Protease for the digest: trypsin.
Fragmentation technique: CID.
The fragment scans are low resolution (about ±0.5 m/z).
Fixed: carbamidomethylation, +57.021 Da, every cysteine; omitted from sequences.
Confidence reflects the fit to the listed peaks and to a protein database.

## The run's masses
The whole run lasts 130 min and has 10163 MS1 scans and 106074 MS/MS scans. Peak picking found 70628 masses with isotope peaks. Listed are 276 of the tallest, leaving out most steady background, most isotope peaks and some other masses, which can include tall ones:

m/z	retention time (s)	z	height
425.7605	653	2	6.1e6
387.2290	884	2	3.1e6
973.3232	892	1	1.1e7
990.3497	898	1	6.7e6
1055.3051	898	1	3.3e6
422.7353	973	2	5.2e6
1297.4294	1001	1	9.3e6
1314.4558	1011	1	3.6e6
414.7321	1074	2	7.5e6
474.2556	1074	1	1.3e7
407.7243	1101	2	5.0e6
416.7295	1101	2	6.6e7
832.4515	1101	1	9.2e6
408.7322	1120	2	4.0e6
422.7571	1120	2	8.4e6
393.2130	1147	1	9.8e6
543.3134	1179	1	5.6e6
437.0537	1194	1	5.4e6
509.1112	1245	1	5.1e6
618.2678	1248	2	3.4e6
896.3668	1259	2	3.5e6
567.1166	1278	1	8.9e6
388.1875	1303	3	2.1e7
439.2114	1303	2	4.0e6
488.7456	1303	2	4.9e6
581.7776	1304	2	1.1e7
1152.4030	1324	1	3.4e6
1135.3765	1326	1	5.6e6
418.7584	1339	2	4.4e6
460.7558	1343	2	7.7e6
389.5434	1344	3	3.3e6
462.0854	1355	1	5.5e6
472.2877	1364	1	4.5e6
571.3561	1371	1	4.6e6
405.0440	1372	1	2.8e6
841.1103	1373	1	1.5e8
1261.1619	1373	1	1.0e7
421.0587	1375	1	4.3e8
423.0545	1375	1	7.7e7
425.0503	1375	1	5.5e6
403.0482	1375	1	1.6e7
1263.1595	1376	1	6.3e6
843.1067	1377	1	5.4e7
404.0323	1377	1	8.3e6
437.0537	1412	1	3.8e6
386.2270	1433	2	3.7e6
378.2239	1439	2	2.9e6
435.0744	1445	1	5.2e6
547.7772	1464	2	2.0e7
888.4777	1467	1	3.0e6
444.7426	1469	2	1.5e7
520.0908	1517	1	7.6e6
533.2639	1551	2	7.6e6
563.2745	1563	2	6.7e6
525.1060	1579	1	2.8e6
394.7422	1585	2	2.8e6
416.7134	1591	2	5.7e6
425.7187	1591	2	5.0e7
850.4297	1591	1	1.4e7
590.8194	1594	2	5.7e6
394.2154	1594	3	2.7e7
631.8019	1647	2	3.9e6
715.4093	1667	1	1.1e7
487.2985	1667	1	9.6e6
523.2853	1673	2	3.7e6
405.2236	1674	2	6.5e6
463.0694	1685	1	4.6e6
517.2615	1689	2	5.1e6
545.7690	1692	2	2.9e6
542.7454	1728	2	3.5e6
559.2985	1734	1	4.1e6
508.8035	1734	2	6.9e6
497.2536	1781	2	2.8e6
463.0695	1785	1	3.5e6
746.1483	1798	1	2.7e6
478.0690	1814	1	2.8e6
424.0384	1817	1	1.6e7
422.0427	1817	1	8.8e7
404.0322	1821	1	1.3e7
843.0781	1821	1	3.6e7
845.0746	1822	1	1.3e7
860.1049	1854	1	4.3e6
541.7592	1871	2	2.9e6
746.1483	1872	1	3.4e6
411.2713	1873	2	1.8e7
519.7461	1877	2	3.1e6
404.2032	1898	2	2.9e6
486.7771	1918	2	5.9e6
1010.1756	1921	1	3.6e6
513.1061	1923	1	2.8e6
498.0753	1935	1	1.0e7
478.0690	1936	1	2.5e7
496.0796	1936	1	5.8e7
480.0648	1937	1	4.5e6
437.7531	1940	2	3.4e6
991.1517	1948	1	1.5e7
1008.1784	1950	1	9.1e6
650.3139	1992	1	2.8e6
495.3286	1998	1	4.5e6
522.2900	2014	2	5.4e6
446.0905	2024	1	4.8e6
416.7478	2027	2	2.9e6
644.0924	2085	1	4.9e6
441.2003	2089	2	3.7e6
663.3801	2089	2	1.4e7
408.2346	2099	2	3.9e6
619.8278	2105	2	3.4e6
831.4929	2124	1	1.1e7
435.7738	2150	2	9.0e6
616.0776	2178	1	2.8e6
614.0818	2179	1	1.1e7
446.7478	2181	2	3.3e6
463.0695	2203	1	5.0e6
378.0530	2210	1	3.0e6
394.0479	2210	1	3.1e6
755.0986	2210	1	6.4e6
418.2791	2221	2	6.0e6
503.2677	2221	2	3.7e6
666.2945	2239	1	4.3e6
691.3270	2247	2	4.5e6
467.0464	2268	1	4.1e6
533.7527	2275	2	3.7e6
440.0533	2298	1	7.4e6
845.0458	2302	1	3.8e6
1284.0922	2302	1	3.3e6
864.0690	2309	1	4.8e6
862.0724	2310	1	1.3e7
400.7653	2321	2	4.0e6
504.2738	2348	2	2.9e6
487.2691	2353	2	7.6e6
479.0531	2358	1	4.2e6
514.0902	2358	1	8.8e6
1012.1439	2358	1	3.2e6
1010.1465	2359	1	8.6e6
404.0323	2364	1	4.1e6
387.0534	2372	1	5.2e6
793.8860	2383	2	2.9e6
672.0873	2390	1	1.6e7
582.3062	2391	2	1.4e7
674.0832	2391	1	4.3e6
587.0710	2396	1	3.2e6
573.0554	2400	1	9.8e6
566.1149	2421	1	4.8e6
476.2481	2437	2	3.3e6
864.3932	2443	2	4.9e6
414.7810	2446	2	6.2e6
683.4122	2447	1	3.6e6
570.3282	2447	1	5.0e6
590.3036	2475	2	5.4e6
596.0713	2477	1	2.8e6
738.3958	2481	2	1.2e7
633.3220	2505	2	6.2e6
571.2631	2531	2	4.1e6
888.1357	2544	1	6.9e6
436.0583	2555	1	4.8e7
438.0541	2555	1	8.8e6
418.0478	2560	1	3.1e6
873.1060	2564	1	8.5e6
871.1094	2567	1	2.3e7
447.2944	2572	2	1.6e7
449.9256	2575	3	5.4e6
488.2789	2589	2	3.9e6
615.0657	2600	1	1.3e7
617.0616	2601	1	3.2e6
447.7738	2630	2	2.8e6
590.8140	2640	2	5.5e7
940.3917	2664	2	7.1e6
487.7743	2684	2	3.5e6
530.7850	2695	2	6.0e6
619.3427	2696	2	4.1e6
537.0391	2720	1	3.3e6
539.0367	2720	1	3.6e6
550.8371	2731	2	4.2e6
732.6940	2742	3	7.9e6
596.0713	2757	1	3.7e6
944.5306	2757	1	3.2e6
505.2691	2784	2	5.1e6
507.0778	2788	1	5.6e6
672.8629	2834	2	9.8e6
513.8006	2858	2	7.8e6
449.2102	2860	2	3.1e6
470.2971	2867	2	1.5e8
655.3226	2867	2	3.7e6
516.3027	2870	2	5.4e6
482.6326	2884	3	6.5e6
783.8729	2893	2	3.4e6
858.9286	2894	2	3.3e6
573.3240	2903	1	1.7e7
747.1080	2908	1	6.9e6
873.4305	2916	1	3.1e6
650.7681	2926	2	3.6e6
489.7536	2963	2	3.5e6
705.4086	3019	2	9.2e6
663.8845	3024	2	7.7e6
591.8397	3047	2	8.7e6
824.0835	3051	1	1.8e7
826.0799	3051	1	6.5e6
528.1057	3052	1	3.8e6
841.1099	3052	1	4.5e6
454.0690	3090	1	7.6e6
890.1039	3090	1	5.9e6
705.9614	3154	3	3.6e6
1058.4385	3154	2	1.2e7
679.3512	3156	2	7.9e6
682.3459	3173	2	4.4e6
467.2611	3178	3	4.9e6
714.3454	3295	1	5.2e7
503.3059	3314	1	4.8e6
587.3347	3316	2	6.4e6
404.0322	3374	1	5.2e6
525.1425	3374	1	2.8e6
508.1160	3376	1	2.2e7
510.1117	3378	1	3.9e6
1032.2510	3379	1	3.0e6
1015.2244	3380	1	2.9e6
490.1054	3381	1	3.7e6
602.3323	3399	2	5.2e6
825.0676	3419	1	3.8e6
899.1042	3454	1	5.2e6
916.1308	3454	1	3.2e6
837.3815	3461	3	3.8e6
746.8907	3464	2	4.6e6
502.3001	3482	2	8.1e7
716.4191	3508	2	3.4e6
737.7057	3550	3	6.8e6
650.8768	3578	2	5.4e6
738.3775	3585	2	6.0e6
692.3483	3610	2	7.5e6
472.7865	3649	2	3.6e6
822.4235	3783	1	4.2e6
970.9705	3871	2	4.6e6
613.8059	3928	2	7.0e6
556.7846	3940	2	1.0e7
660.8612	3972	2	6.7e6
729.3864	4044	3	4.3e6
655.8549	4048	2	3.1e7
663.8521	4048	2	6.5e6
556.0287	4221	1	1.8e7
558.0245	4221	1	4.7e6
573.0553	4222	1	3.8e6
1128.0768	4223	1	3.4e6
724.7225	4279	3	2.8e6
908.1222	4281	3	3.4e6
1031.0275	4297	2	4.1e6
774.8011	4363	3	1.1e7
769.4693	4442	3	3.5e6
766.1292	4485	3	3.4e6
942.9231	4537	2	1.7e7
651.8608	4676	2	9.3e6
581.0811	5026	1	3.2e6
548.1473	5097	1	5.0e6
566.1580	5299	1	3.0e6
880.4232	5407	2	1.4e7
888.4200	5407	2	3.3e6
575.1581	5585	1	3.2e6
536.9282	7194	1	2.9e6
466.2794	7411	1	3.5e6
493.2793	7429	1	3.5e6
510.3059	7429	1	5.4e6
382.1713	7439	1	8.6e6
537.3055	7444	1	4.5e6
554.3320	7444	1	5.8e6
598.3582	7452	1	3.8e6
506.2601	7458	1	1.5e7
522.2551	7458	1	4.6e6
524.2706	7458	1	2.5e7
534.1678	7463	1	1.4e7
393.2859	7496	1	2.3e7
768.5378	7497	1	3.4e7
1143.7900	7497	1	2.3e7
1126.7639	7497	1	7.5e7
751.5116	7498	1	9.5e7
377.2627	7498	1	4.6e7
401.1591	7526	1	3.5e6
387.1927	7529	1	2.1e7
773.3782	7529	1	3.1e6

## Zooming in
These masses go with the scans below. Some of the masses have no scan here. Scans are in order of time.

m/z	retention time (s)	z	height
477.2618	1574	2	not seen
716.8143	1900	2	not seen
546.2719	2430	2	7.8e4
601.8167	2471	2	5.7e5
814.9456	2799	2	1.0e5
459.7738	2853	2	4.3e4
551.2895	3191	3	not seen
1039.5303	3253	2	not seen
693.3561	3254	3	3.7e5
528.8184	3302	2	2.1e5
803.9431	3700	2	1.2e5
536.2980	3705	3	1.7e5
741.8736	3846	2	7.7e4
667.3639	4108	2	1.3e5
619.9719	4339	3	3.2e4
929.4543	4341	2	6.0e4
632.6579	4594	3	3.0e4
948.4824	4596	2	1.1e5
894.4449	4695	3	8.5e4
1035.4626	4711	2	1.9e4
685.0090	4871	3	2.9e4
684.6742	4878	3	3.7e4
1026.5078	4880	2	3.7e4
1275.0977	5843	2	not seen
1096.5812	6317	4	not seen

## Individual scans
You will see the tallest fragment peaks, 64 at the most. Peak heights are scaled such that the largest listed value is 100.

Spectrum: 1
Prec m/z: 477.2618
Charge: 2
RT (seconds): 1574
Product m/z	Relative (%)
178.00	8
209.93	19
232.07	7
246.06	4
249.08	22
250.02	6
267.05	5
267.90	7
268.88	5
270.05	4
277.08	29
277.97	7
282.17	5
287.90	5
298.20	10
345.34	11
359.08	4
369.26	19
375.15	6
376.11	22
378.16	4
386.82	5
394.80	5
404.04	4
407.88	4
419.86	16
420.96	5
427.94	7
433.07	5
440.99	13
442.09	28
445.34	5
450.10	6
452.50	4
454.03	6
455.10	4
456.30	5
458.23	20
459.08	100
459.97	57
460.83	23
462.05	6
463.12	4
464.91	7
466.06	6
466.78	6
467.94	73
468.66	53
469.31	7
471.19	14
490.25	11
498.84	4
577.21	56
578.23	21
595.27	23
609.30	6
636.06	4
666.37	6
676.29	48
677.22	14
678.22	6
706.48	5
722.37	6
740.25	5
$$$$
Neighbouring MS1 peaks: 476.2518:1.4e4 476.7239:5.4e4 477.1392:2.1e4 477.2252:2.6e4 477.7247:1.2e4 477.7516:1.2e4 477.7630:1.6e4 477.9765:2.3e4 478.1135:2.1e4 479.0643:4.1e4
Rank 1: DTAAHLIGR
Certainty: very strong, 99%
Ion assignments: 467.94 is precursor-H2O++, 595.27 is y5, 458.23 is y4, 369.26 is y7++, 419.86 is y8++, 345.34 is y3, 298.20 is y5++, 232.07 is y2, 609.30 is b6, 666.37 is y6, 722.37 is b7, 359.08 is b4

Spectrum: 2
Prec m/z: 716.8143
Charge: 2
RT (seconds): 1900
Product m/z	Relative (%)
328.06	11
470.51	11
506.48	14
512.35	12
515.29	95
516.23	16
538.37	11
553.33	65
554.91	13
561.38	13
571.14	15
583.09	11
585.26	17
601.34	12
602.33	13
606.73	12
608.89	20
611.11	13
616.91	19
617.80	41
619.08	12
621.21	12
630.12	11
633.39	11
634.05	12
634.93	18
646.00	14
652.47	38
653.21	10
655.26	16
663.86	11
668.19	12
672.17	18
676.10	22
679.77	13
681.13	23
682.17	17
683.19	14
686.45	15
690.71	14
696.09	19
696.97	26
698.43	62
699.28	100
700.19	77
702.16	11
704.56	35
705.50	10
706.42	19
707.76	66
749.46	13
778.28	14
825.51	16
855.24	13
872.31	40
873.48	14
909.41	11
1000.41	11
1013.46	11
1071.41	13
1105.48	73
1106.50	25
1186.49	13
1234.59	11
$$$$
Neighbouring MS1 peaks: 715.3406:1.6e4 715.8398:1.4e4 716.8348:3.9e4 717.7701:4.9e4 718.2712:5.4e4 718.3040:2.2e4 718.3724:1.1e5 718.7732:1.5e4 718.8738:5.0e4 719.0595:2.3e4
Rank 1: VFDAQGDESSSYK
Certainty: very strong, 99%
Ion assignments: 700.19 is y6, 1105.48 is b11-H2O, 707.76 is precursor-H2O++, 872.31 is y8, 1106.50 is b11-H2O isotope, 571.14 is y5, 873.48 is y8 isotope, 855.24 is y8-NH3, 1186.49 is y11, 1071.41 is y10, 1000.41 is y9

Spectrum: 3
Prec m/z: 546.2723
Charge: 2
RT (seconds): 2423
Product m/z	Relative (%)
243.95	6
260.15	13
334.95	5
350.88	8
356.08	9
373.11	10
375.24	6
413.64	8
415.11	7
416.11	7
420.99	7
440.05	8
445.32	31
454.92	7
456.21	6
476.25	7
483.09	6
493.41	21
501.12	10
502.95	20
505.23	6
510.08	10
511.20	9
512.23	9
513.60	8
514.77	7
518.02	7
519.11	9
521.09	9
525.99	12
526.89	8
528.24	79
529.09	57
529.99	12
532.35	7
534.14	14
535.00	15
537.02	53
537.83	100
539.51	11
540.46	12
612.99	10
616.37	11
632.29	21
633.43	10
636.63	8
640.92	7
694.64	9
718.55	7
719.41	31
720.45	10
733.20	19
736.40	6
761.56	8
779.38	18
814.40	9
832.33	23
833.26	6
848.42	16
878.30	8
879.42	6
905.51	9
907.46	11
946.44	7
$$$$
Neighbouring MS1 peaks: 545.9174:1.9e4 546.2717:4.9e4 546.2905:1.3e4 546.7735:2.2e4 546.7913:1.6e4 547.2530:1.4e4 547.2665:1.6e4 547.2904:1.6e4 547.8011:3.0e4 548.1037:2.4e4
Rank 1: WGESGTVDLK
Certainty: very strong, 98%
Ion assignments: 537.02 is precursor-H2O++, 719.41 is y7, 832.33 is b8, 632.29 is y6, 848.42 is y8, 260.15 is y2, 720.45 is y7 isotope, 633.43 is y6 isotope, 373.11 is b3, 814.40 is b8-H2O, 905.51 is y9, 833.26 is b8 isotope, 243.95 is b2, 375.24 is y3, 456.21 is y4-H2O

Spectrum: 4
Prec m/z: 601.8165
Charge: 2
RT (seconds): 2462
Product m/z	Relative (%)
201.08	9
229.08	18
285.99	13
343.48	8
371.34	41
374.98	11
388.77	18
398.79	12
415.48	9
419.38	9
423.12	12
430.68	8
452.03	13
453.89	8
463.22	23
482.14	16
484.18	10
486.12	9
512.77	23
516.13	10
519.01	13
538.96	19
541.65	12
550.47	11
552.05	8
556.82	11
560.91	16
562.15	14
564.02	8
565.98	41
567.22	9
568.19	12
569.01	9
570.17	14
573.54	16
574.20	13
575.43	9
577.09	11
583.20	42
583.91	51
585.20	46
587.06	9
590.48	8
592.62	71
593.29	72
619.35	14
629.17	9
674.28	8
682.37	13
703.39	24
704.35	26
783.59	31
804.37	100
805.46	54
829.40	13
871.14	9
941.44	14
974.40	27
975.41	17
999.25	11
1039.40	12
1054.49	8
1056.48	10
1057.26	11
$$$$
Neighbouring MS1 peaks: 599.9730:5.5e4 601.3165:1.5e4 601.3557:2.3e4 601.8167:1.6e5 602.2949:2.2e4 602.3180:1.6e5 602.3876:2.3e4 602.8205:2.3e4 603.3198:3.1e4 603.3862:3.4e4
Rank 1: LDGLTEAQIDK
Certainty: very strong, 99%
Ion assignments: 804.37 is y7, 592.62 is precursor-H2O++, 805.46 is y7 isotope, 974.40 is y9, 703.39 is y6, 229.08 is b2, 975.41 is y9 isotope, 482.14 is b5-H2O, 941.44 is b9, 574.20 is y5, 285.99 is b3, 682.37 is b7-H2O, 1039.40 is b10-NH3, 1056.48 is b10, 201.08 is a2, 629.17 is b6

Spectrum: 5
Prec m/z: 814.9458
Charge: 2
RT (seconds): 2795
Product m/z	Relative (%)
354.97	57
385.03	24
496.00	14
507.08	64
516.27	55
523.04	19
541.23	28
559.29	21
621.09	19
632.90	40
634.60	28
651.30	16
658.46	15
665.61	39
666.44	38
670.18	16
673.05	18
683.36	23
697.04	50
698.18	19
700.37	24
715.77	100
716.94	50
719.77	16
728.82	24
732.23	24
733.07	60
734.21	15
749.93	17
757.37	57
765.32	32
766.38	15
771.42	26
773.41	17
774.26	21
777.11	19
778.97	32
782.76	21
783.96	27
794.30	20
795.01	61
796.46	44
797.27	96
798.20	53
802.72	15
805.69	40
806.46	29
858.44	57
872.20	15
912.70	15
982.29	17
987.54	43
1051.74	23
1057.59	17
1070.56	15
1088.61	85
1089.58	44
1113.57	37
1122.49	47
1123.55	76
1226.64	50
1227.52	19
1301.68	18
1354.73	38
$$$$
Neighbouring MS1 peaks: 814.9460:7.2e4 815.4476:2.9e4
Rank 1: VVEGGVTETGALLQQK
Certainty: very strong, 99%
Ion assignments: 715.77 is y14++, 1088.61 is y10, 858.44 is y8, 757.37 is y7, 516.27 is y4, 1226.64 is b13, 1089.58 is y10 isotope, 987.54 is y9, 805.69 is precursor-H2O++, 1354.73 is b14, 1113.57 is b12, 765.32 is y15++, 541.23 is b6, 771.42 is b8, 700.37 is y6, 683.36 is y6-NH3, 1227.52 is b13 isotope, 1301.68 is y13, 651.30 is y13++, 1070.56 is y10-H2O

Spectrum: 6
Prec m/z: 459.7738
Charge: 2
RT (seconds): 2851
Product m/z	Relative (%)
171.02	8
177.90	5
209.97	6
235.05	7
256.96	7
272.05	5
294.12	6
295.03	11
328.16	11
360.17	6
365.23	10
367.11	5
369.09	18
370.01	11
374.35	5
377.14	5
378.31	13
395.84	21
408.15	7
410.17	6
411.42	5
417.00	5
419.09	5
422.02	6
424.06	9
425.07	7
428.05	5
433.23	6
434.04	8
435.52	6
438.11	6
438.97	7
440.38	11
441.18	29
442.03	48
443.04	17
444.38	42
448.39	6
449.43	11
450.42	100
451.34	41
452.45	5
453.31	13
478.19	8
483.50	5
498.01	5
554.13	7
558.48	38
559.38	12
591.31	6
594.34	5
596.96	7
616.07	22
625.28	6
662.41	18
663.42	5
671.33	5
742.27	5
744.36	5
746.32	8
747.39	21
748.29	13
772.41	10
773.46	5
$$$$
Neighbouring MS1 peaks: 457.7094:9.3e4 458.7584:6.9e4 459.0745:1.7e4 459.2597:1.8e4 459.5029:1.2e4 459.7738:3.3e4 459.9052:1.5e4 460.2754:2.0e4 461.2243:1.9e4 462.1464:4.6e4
Rank 1: GAQALLAFK
Certainty: very strong, 99%
Ion assignments: 450.42 is precursor-H2O++, 441.18 is b5, 395.84 is y7++, 662.41 is y6, 328.16 is b4, 772.41 is b8, 365.23 is y3, 478.19 is y4, 294.12 is y2, 625.28 is b7, 591.31 is y5, 663.42 is y6 isotope

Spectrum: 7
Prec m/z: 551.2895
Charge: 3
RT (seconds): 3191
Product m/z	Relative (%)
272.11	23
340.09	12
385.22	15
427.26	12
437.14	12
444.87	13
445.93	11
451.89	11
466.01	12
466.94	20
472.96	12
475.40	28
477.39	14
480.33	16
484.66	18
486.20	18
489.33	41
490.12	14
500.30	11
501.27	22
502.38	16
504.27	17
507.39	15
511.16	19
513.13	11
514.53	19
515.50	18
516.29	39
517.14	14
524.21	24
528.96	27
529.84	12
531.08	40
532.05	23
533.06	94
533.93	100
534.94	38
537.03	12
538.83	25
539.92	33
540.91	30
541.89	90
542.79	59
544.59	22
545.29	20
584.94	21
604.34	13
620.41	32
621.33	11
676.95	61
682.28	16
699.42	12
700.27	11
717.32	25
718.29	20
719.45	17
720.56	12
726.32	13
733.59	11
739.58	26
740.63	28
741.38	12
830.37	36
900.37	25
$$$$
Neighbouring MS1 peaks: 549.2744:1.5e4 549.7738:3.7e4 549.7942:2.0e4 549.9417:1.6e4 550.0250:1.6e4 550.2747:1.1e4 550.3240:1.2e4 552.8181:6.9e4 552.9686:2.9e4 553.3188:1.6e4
Rank 1: DALLAHGASYLLHDR
Certainty: very strong, 99%
Ion assignments: 676.95 is y12++, 489.33 is y13+++, 516.29 is y9++, 620.41 is y11++, 739.58 is b14++, 272.11 is a3 or y2-H2O, 584.94 is y10++, 427.26 is y3, 500.30 is b10++, 733.59 is y13++

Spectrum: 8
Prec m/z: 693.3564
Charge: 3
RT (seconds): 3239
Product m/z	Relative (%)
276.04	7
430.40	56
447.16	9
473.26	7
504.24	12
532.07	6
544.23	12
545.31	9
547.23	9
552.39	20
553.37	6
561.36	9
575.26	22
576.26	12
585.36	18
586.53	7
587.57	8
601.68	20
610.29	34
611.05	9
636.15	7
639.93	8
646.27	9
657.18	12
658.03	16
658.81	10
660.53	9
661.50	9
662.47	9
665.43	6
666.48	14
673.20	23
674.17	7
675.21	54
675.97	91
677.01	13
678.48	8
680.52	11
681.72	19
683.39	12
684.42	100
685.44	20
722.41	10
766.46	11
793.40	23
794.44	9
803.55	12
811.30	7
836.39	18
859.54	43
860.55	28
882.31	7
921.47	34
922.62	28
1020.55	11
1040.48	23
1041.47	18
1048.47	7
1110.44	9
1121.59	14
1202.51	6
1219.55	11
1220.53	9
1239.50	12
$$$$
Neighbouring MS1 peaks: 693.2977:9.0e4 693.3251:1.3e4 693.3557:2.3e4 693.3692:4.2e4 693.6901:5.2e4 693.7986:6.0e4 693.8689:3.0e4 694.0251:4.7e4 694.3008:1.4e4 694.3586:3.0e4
Rank 1: FSAQIKDEEGNPAFAIVNK
Certainty: very strong, 99%
Ion assignments: 430.40 is y8++, 675.21 is b6, 859.54 is y8, 610.29 is b11++, 860.55 is y8 isotope, 544.23 is y5 or b10-H2O++, 803.55 is b15++, 1219.55 is b11, 766.46 is y14++, 547.23 is b5, 1220.53 is b11 isotope, 1048.47 is b9, 473.26 is y4, 1202.51 is b11-NH3

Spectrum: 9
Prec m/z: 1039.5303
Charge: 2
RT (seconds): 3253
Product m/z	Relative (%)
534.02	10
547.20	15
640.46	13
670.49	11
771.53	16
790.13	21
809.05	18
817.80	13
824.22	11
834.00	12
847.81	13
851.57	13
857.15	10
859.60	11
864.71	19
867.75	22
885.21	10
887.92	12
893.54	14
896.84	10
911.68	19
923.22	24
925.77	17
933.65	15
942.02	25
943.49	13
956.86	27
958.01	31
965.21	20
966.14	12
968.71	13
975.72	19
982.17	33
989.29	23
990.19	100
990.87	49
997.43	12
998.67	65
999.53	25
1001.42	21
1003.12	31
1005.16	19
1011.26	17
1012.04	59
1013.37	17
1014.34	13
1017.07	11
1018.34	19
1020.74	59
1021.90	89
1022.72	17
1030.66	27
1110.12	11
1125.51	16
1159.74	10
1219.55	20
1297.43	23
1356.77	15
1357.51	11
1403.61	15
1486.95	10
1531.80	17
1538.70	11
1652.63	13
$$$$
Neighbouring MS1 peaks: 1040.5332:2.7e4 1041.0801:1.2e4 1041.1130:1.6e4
Same neutral mass as scan 8, at another charge and at about the same time. The peaks in common include that scan's b5, b11 and y8.
Rank 1: FSAQIKDEEGNPAFAIVNK
Certainty: strong, 90%
Ion assignments: 1219.55 is b11, 1531.80 is y14, 1403.61 is y13, 547.20 is b5, 859.60 is y8, 1159.74 is y11

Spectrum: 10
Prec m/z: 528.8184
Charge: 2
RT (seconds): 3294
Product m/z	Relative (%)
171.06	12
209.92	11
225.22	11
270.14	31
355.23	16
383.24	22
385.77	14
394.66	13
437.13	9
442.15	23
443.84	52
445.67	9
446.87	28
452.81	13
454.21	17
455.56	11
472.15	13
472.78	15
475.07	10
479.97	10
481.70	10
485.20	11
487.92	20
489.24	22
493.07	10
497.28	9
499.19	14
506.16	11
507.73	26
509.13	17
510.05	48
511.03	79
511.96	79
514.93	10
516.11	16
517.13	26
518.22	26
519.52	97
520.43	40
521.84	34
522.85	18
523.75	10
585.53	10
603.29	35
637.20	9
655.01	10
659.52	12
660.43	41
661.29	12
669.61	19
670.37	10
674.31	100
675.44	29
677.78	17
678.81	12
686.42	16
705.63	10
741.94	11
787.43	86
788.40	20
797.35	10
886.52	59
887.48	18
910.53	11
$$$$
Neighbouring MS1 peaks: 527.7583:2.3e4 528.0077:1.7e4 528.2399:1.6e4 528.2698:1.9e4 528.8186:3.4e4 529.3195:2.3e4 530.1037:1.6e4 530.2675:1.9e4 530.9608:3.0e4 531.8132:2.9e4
Rank 1: VAVLADDILK
Certainty: very strong, 99%
Ion assignments: 674.31 is y6, 519.52 is precursor-H2O++, 787.43 is y7, 886.52 is y8, 443.84 is y8++, 603.29 is y5, 270.14 is b3, 675.44 is y6 isotope, 383.24 is b4, 788.40 is y7 isotope, 887.48 is y8 isotope, 454.21 is b5, 355.23 is a4 or y3-H2O, 171.06 is b2, 910.53 is b9, 797.35 is b8

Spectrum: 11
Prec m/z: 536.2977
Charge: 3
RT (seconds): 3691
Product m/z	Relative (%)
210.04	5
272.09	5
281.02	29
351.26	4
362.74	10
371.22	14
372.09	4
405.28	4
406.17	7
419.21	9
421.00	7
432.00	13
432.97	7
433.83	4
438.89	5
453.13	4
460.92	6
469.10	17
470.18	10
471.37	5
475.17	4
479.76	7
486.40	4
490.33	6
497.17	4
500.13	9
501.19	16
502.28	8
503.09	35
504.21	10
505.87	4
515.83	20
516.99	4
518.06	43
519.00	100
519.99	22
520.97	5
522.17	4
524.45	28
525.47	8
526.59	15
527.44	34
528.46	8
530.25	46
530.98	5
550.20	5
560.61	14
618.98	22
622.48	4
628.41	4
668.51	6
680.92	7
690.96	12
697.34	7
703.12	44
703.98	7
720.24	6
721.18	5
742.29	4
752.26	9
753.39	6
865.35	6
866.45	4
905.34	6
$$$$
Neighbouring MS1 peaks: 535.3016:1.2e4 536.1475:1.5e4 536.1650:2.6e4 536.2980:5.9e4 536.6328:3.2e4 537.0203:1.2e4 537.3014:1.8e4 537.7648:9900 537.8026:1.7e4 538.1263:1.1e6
Rank 1: SPPIEEVINTGVVPR
Certainty: strong, 90%
Runners-up: SPPIEEVIQSGVVPR (very weak, 10%)
Ion assignments, assuming the first: 530.25 is precursor-H2O+++, 703.12 is y13-H2O++, 527.44 is y5, 524.45 is b5, 618.98 is b12++, 371.22 is y3, 362.74 is y7-H2O++, 752.26 is b7, 419.21 is y8-H2O++, 525.47 is b5 isotope, 528.46 is y5 isotope, 865.35 is b8, 272.09 is y2, 866.45 is b8 isotope, 372.09 is y3 isotope, 628.41 is y6, 742.29 is y7

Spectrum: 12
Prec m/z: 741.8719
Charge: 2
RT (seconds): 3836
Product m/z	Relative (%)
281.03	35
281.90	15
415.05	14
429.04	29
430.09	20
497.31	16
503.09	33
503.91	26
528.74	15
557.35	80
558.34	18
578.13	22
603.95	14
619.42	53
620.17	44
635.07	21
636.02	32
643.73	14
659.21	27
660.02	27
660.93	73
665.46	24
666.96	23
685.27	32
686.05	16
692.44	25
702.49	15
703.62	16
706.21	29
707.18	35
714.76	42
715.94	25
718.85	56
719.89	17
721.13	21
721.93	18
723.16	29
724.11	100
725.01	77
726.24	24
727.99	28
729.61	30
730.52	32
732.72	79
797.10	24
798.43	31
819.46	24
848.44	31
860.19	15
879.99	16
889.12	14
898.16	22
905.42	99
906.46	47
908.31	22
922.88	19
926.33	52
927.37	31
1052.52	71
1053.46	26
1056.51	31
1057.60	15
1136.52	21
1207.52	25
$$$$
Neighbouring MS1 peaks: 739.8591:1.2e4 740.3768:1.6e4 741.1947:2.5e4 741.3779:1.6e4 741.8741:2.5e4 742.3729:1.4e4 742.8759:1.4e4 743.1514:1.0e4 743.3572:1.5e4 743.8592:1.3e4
Rank 1: GEMLFGYQPLATR
Certainty: very strong, 99%
Ion assignments: 905.42 is y8, 557.35 is y5, 732.72 is precursor-H2O++, 1052.52 is y9, 926.33 is b8, 906.46 is y8 isotope, 685.27 is y6, 927.37 is b8 isotope, 848.44 is y7, 798.43 is b7, 1053.46 is y9 isotope, 1207.52 is b11, 908.31 is b8-H2O, 578.13 is b5, 1136.52 is b10, 558.34 is y5 isotope

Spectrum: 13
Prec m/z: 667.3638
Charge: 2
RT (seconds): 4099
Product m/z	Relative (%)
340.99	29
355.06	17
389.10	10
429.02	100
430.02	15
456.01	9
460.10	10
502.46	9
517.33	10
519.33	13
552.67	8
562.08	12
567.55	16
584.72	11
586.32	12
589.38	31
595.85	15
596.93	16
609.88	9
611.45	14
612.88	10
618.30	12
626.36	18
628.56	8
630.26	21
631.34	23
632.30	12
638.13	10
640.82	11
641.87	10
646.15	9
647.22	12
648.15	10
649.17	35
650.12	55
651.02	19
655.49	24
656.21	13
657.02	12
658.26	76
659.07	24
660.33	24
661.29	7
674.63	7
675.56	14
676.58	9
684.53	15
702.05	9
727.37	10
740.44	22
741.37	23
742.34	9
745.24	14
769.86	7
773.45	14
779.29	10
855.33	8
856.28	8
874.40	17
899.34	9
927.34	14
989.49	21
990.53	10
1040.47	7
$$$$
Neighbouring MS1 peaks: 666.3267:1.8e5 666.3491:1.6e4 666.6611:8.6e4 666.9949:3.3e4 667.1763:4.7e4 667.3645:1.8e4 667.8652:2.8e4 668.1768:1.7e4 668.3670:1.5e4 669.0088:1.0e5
Rank 1: SGSLDTLASIIEK
Certainty: very strong, 99%
Ion assignments: 658.26 is precursor-H2O++, 589.38 is y5, 660.33 is y6, 989.49 is y9, 874.40 is y8, 927.34 is b10-H2O, 773.45 is y7, 745.24 is b8, 656.21 is b7-H2O, 727.37 is b8-H2O, 460.10 is b5, 389.10 is y3, 990.53 is y9 isotope, 502.46 is y4, 856.28 is y8-H2O, 661.29 is y6 isotope, 1040.47 is b11-H2O

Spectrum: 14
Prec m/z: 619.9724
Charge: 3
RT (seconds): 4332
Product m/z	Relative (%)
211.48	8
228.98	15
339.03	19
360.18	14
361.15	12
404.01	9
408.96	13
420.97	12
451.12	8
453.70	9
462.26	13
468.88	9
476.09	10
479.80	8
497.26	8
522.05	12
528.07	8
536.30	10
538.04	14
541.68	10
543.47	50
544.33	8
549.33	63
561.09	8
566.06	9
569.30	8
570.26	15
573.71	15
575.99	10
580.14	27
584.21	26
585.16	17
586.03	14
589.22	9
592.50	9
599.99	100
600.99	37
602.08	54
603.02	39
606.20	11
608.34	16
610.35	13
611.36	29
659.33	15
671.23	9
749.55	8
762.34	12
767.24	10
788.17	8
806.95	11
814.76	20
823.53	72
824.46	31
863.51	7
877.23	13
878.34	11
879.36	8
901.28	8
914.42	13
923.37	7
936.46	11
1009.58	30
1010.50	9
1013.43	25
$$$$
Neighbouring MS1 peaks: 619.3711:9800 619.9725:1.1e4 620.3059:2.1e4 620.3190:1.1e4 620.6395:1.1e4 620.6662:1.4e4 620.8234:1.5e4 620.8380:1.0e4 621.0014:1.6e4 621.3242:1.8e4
Rank 1: VLPYADYIFGNETEAR
Certainty: strong, 90%
Ion assignments: 599.99 is y10++, 823.53 is y14++, 659.33 is b6, 570.26 is b10++, 360.18 is y6++, 462.26 is y8++, 806.95 is b14++, 541.68 is b9++, 476.09 is y4, 923.37 is y8

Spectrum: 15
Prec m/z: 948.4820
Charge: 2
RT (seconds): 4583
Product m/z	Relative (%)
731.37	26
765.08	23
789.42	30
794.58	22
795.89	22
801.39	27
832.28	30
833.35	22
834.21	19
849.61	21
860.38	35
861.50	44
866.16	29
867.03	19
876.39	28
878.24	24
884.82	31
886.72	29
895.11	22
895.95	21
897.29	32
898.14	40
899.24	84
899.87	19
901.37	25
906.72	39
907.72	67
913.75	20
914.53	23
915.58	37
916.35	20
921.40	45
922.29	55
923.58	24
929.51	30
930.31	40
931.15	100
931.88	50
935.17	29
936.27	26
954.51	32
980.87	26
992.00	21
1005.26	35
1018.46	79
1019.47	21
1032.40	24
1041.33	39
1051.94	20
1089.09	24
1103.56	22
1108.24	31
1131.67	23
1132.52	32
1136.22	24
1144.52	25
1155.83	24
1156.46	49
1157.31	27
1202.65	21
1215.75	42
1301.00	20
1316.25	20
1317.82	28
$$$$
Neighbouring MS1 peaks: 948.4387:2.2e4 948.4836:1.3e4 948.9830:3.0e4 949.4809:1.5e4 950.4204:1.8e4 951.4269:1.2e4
Rank 1: FENTSDALSAATLLIDSK
Certainty: weak, 60%
Runners-up: FENTSDALSAATLIIDSK (very weak, 20%)
Ion assignments, assuming the first: 931.15 is y9, 1018.46 is y10, 860.38 is y8, 789.42 is y7, 878.24 is b8, 765.08 is b7, 1131.67 is y11, 1019.47 is y10 isotope, 1202.65 is y12

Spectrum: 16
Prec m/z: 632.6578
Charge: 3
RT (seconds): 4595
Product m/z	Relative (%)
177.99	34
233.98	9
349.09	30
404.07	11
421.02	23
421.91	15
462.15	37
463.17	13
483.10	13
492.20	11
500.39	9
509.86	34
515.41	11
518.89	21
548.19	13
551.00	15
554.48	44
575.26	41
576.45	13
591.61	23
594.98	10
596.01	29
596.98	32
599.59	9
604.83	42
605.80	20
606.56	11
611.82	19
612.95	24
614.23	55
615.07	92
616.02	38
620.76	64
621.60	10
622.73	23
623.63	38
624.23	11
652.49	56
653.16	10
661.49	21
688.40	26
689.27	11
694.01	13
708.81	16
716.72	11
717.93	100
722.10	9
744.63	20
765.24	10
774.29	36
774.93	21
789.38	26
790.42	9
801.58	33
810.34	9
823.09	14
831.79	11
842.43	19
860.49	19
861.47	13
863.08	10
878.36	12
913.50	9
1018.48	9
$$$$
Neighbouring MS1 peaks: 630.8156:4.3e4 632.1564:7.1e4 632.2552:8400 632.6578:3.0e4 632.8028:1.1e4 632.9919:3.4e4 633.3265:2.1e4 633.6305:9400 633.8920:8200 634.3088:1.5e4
Rank 1: FENTSDALSAATLLIDSK
Certainty: moderate, 70%
Runners-up: FENTSDALSAATLIIDSK (very weak, 25%)
Ion assignments, assuming the first: 717.93 is b14++, 652.49 is b13-H2O++, 554.48 is b11++, 604.83 is b12++, 575.26 is y5, 462.15 is y4, 774.29 is b15++, 509.86 is y10++, 349.09 is y3, 789.38 is y7, 688.40 is y6, 661.49 is b13++, 518.89 is b10++, 860.49 is y8, 842.43 is y8-H2O, 708.81 is b14-H2O++, 861.47 is y8 isotope, 483.10 is b9++, 463.17 is y4 isotope, 576.45 is y5 isotope, 878.36 is b8, 831.79 is b16++, 492.20 is b4, 689.27 is y6 isotope, 765.24 is b7, 810.34 is y16++, 233.98 is y2, 1018.48 is y10, 790.42 is y7 isotope, 913.50 is y9-H2O

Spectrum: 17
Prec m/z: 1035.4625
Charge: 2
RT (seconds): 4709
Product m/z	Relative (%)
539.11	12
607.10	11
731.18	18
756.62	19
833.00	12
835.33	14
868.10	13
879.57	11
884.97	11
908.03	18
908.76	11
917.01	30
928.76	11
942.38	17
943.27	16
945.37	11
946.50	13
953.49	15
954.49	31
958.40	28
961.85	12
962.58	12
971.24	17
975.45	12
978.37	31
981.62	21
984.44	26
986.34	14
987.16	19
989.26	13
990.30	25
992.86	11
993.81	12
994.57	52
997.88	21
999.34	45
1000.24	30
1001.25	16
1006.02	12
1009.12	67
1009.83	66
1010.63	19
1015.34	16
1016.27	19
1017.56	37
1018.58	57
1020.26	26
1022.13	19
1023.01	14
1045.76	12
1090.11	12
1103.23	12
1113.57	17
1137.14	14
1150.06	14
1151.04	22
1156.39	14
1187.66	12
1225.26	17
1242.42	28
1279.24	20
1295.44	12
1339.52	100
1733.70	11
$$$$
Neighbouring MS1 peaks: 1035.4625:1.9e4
Rank 1: ASGQGSNEPDANWFDLFSK
Certainty: strong, 90%
Ion assignments: 1339.52 is y11, 1242.42 is y10, 731.18 is b8, 942.38 is y7, 835.33 is y14++

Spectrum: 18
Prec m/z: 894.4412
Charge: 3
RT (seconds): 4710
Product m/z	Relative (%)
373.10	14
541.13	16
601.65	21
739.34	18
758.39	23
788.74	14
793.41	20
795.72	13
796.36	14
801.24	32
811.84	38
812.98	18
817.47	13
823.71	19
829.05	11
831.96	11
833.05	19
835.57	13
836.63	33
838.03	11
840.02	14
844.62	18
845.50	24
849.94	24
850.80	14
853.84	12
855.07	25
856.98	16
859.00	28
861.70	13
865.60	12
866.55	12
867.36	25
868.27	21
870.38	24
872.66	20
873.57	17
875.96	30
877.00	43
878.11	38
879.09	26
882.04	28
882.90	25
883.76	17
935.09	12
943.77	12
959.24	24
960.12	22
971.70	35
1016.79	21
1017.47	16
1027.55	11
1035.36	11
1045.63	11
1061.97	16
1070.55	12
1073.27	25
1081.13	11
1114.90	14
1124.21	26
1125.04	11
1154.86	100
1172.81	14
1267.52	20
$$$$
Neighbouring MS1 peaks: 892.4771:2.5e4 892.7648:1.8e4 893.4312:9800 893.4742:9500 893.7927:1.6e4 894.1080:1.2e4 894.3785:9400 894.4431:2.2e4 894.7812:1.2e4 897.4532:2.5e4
Rank 1: no reliable match

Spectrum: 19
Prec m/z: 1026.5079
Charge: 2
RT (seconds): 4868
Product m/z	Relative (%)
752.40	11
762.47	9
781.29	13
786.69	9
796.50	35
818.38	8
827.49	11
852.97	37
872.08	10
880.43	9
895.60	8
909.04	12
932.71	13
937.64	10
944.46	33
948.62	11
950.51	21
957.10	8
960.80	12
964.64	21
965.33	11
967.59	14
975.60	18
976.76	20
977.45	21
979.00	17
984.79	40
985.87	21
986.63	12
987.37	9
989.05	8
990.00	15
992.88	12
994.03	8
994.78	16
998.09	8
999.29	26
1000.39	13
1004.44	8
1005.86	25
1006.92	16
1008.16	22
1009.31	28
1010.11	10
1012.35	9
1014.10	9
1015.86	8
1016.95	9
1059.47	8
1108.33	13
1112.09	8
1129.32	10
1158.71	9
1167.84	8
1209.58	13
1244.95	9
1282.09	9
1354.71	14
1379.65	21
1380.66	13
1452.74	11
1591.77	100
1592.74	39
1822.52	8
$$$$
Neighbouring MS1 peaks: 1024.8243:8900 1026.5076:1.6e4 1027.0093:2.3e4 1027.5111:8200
Rank 1: IAYLPDPAMEAVLDQYSR
Certainty: strong, 90%
Ion assignments: 1591.77 is y14, 1592.74 is y14 isotope, 852.97 is y15++, 796.50 is y14++, 1379.65 is y12, 781.29 is y6, 1380.66 is y12 isotope, 752.40 is b7-H2O, 880.43 is y7

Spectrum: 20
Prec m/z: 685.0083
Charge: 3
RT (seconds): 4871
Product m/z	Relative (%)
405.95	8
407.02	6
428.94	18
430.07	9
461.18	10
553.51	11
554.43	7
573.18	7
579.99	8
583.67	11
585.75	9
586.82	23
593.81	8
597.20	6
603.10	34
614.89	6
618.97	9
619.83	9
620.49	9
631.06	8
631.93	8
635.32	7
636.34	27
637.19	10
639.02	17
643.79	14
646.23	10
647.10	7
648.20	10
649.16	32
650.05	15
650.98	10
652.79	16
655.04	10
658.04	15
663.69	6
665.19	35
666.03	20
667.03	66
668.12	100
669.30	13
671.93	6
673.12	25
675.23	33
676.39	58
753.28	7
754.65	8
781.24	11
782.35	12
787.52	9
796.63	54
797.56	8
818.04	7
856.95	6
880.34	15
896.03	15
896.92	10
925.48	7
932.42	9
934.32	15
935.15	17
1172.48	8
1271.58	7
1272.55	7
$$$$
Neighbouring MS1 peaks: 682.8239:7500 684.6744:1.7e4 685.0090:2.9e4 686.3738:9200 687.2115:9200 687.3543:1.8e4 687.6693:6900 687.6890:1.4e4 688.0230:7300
Rank 1: IAYLPDPAMEAVLDQYSR at M+1
Certainty: strong, 90%
Ion assignments: 668.12 is y5, 796.63 is y14++, 636.34 is b12++, 673.12 is b6, 586.82 is b11++, 896.03 is b16++, 880.34 is y7, 934.32 is y16++ or y8-NH3, 669.30 is y5 isotope, 781.24 is y6, 461.18 is b4, 1172.48 is b11, 1271.58 is b12, 925.48 is y16-H2O++, 1272.55 is b12 isotope, 597.20 is y10-H2O++

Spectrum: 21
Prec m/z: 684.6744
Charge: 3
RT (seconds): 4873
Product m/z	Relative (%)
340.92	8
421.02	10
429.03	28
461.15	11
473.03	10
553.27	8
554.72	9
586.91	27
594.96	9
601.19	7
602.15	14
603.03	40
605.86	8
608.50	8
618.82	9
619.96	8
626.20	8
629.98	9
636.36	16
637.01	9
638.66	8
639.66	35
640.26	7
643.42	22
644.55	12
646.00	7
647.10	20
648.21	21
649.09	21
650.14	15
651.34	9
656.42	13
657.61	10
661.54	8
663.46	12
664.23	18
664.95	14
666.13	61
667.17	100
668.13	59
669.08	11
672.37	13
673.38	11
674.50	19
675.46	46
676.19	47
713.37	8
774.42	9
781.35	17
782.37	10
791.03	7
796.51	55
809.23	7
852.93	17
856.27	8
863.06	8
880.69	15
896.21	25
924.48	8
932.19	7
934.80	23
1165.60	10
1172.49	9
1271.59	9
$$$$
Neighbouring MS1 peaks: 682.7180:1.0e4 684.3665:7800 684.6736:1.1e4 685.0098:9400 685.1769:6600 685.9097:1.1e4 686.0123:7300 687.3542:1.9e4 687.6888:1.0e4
Same neutral mass as scan 19, in a different charge state and at about the same time. Recurring here: scan 19's y6, y14++ and y15++.
Rank 1: IAYLPDPAMEAVLDQYSR
Certainty: very strong, 99%
Ion assignments: 796.51 is y14++, 586.91 is b11++, 896.21 is b16++, 934.80 is y16++, 781.35 is y6, 852.93 is y15++, 636.36 is b12++, 461.15 is b4, 782.37 is y6 isotope, 1271.59 is b12, 1172.49 is b11, 553.27 is y4

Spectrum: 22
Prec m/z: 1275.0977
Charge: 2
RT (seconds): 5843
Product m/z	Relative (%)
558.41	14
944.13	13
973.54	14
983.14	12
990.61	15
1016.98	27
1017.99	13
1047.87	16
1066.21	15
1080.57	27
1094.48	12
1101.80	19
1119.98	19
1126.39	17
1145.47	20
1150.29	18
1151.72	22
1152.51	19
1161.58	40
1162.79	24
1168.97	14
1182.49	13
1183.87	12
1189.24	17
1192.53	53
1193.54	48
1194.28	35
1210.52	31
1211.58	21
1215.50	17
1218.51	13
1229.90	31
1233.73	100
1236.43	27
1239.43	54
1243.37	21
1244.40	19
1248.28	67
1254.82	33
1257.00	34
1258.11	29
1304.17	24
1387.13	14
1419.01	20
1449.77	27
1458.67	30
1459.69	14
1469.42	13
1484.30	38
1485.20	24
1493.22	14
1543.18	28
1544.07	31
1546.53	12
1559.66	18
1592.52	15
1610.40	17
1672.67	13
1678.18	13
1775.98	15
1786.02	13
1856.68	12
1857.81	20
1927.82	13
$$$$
Rank 1: DSQNTFALLTTFNEVDMTNLM[+15.9949]K
Certainty: weak, 60%
Runners-up: DSQNTFALLTTFNEVDM[+15.9949]TNLMK (very weak, 30%)
Ion assignments, assuming the first: 1192.53 is b11, 1193.54 is b11 isotope, 1210.52 is y10, 1458.67 is y12, 1211.58 is y10 isotope, 1559.66 is y13, 990.61 is b9, 1459.69 is y12 isotope, 973.54 is b9-NH3, 1927.82 is b17, 1672.67 is y14, 1786.02 is y15, 1856.68 is y16

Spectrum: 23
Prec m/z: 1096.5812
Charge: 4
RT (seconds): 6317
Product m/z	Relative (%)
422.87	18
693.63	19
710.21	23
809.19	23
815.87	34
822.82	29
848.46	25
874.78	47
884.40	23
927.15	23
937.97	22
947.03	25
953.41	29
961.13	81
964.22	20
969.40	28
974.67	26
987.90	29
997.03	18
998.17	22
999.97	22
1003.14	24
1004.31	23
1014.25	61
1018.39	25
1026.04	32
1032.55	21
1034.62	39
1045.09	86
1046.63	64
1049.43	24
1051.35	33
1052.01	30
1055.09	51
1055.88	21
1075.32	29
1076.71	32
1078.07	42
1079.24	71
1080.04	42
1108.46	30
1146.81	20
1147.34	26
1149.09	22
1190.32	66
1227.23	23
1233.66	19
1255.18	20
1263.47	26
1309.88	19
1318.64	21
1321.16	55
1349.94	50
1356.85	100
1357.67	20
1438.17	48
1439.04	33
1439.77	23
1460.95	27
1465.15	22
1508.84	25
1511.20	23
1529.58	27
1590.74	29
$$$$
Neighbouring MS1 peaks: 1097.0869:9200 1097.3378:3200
Rank 1: LLEPIKEQFPILSYADFYQLAGVVAVEVTGGPEVPFHPGR
Certainty: strong, 90%
Ion assignments: 1356.85 is y26++, 1190.32 is y23++, 1321.16 is y25++, 1349.94 is y13, 1438.17 is y27++, 874.78 is y17++, 1026.04 is y29+++, 1108.46 is y22++, 987.90 is y20++, 1263.47 is y24++, 1508.84 is b13, 1003.14 is b17++, 710.21 is y6, 1318.64 is b23++, 1309.88 is b23-H2O++, 1233.66 is y12-NH3

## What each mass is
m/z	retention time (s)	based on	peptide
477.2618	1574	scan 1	DTAAHLIGR
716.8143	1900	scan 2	VFDAQGDESSSYK
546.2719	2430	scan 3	WGESGTVDLK
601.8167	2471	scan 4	LDGLTEAQIDK
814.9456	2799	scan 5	VVEGGVTETGALLQQK
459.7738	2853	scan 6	GAQALLAFK
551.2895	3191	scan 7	DALLAHGASYLLHDR
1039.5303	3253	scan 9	FSAQIKDEEGNPAFAIVNK
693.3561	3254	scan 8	FSAQIKDEEGNPAFAIVNK
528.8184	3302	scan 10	VAVLADDILK
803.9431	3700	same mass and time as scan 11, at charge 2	SPPIEEVINTGVVPR
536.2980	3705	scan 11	SPPIEEVINTGVVPR
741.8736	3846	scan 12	GEMLFGYQPLATR
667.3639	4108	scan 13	SGSLDTLASIIEK
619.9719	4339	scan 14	VLPYADYIFGNETEAR
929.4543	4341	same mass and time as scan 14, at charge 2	VLPYADYIFGNETEAR
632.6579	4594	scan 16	FENTSDALSAATLLIDSK (I or L uncertain)
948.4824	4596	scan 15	FENTSDALSAATLLIDSK (uncertain)
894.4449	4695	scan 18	unlabelled
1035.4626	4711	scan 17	ASGQGSNEPDANWFDLFSK
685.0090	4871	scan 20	IAYLPDPAMEAVLDQYSR at M+1
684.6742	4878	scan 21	IAYLPDPAMEAVLDQYSR
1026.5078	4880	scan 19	IAYLPDPAMEAVLDQYSR
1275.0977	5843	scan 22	DSQNTFALLTTFNEVDMTNLM[+15.9949]K (site uncertain)
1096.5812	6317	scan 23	LLEPIKEQFPILSYADFYQLAGVVAVEVTGGPEVPFHPGR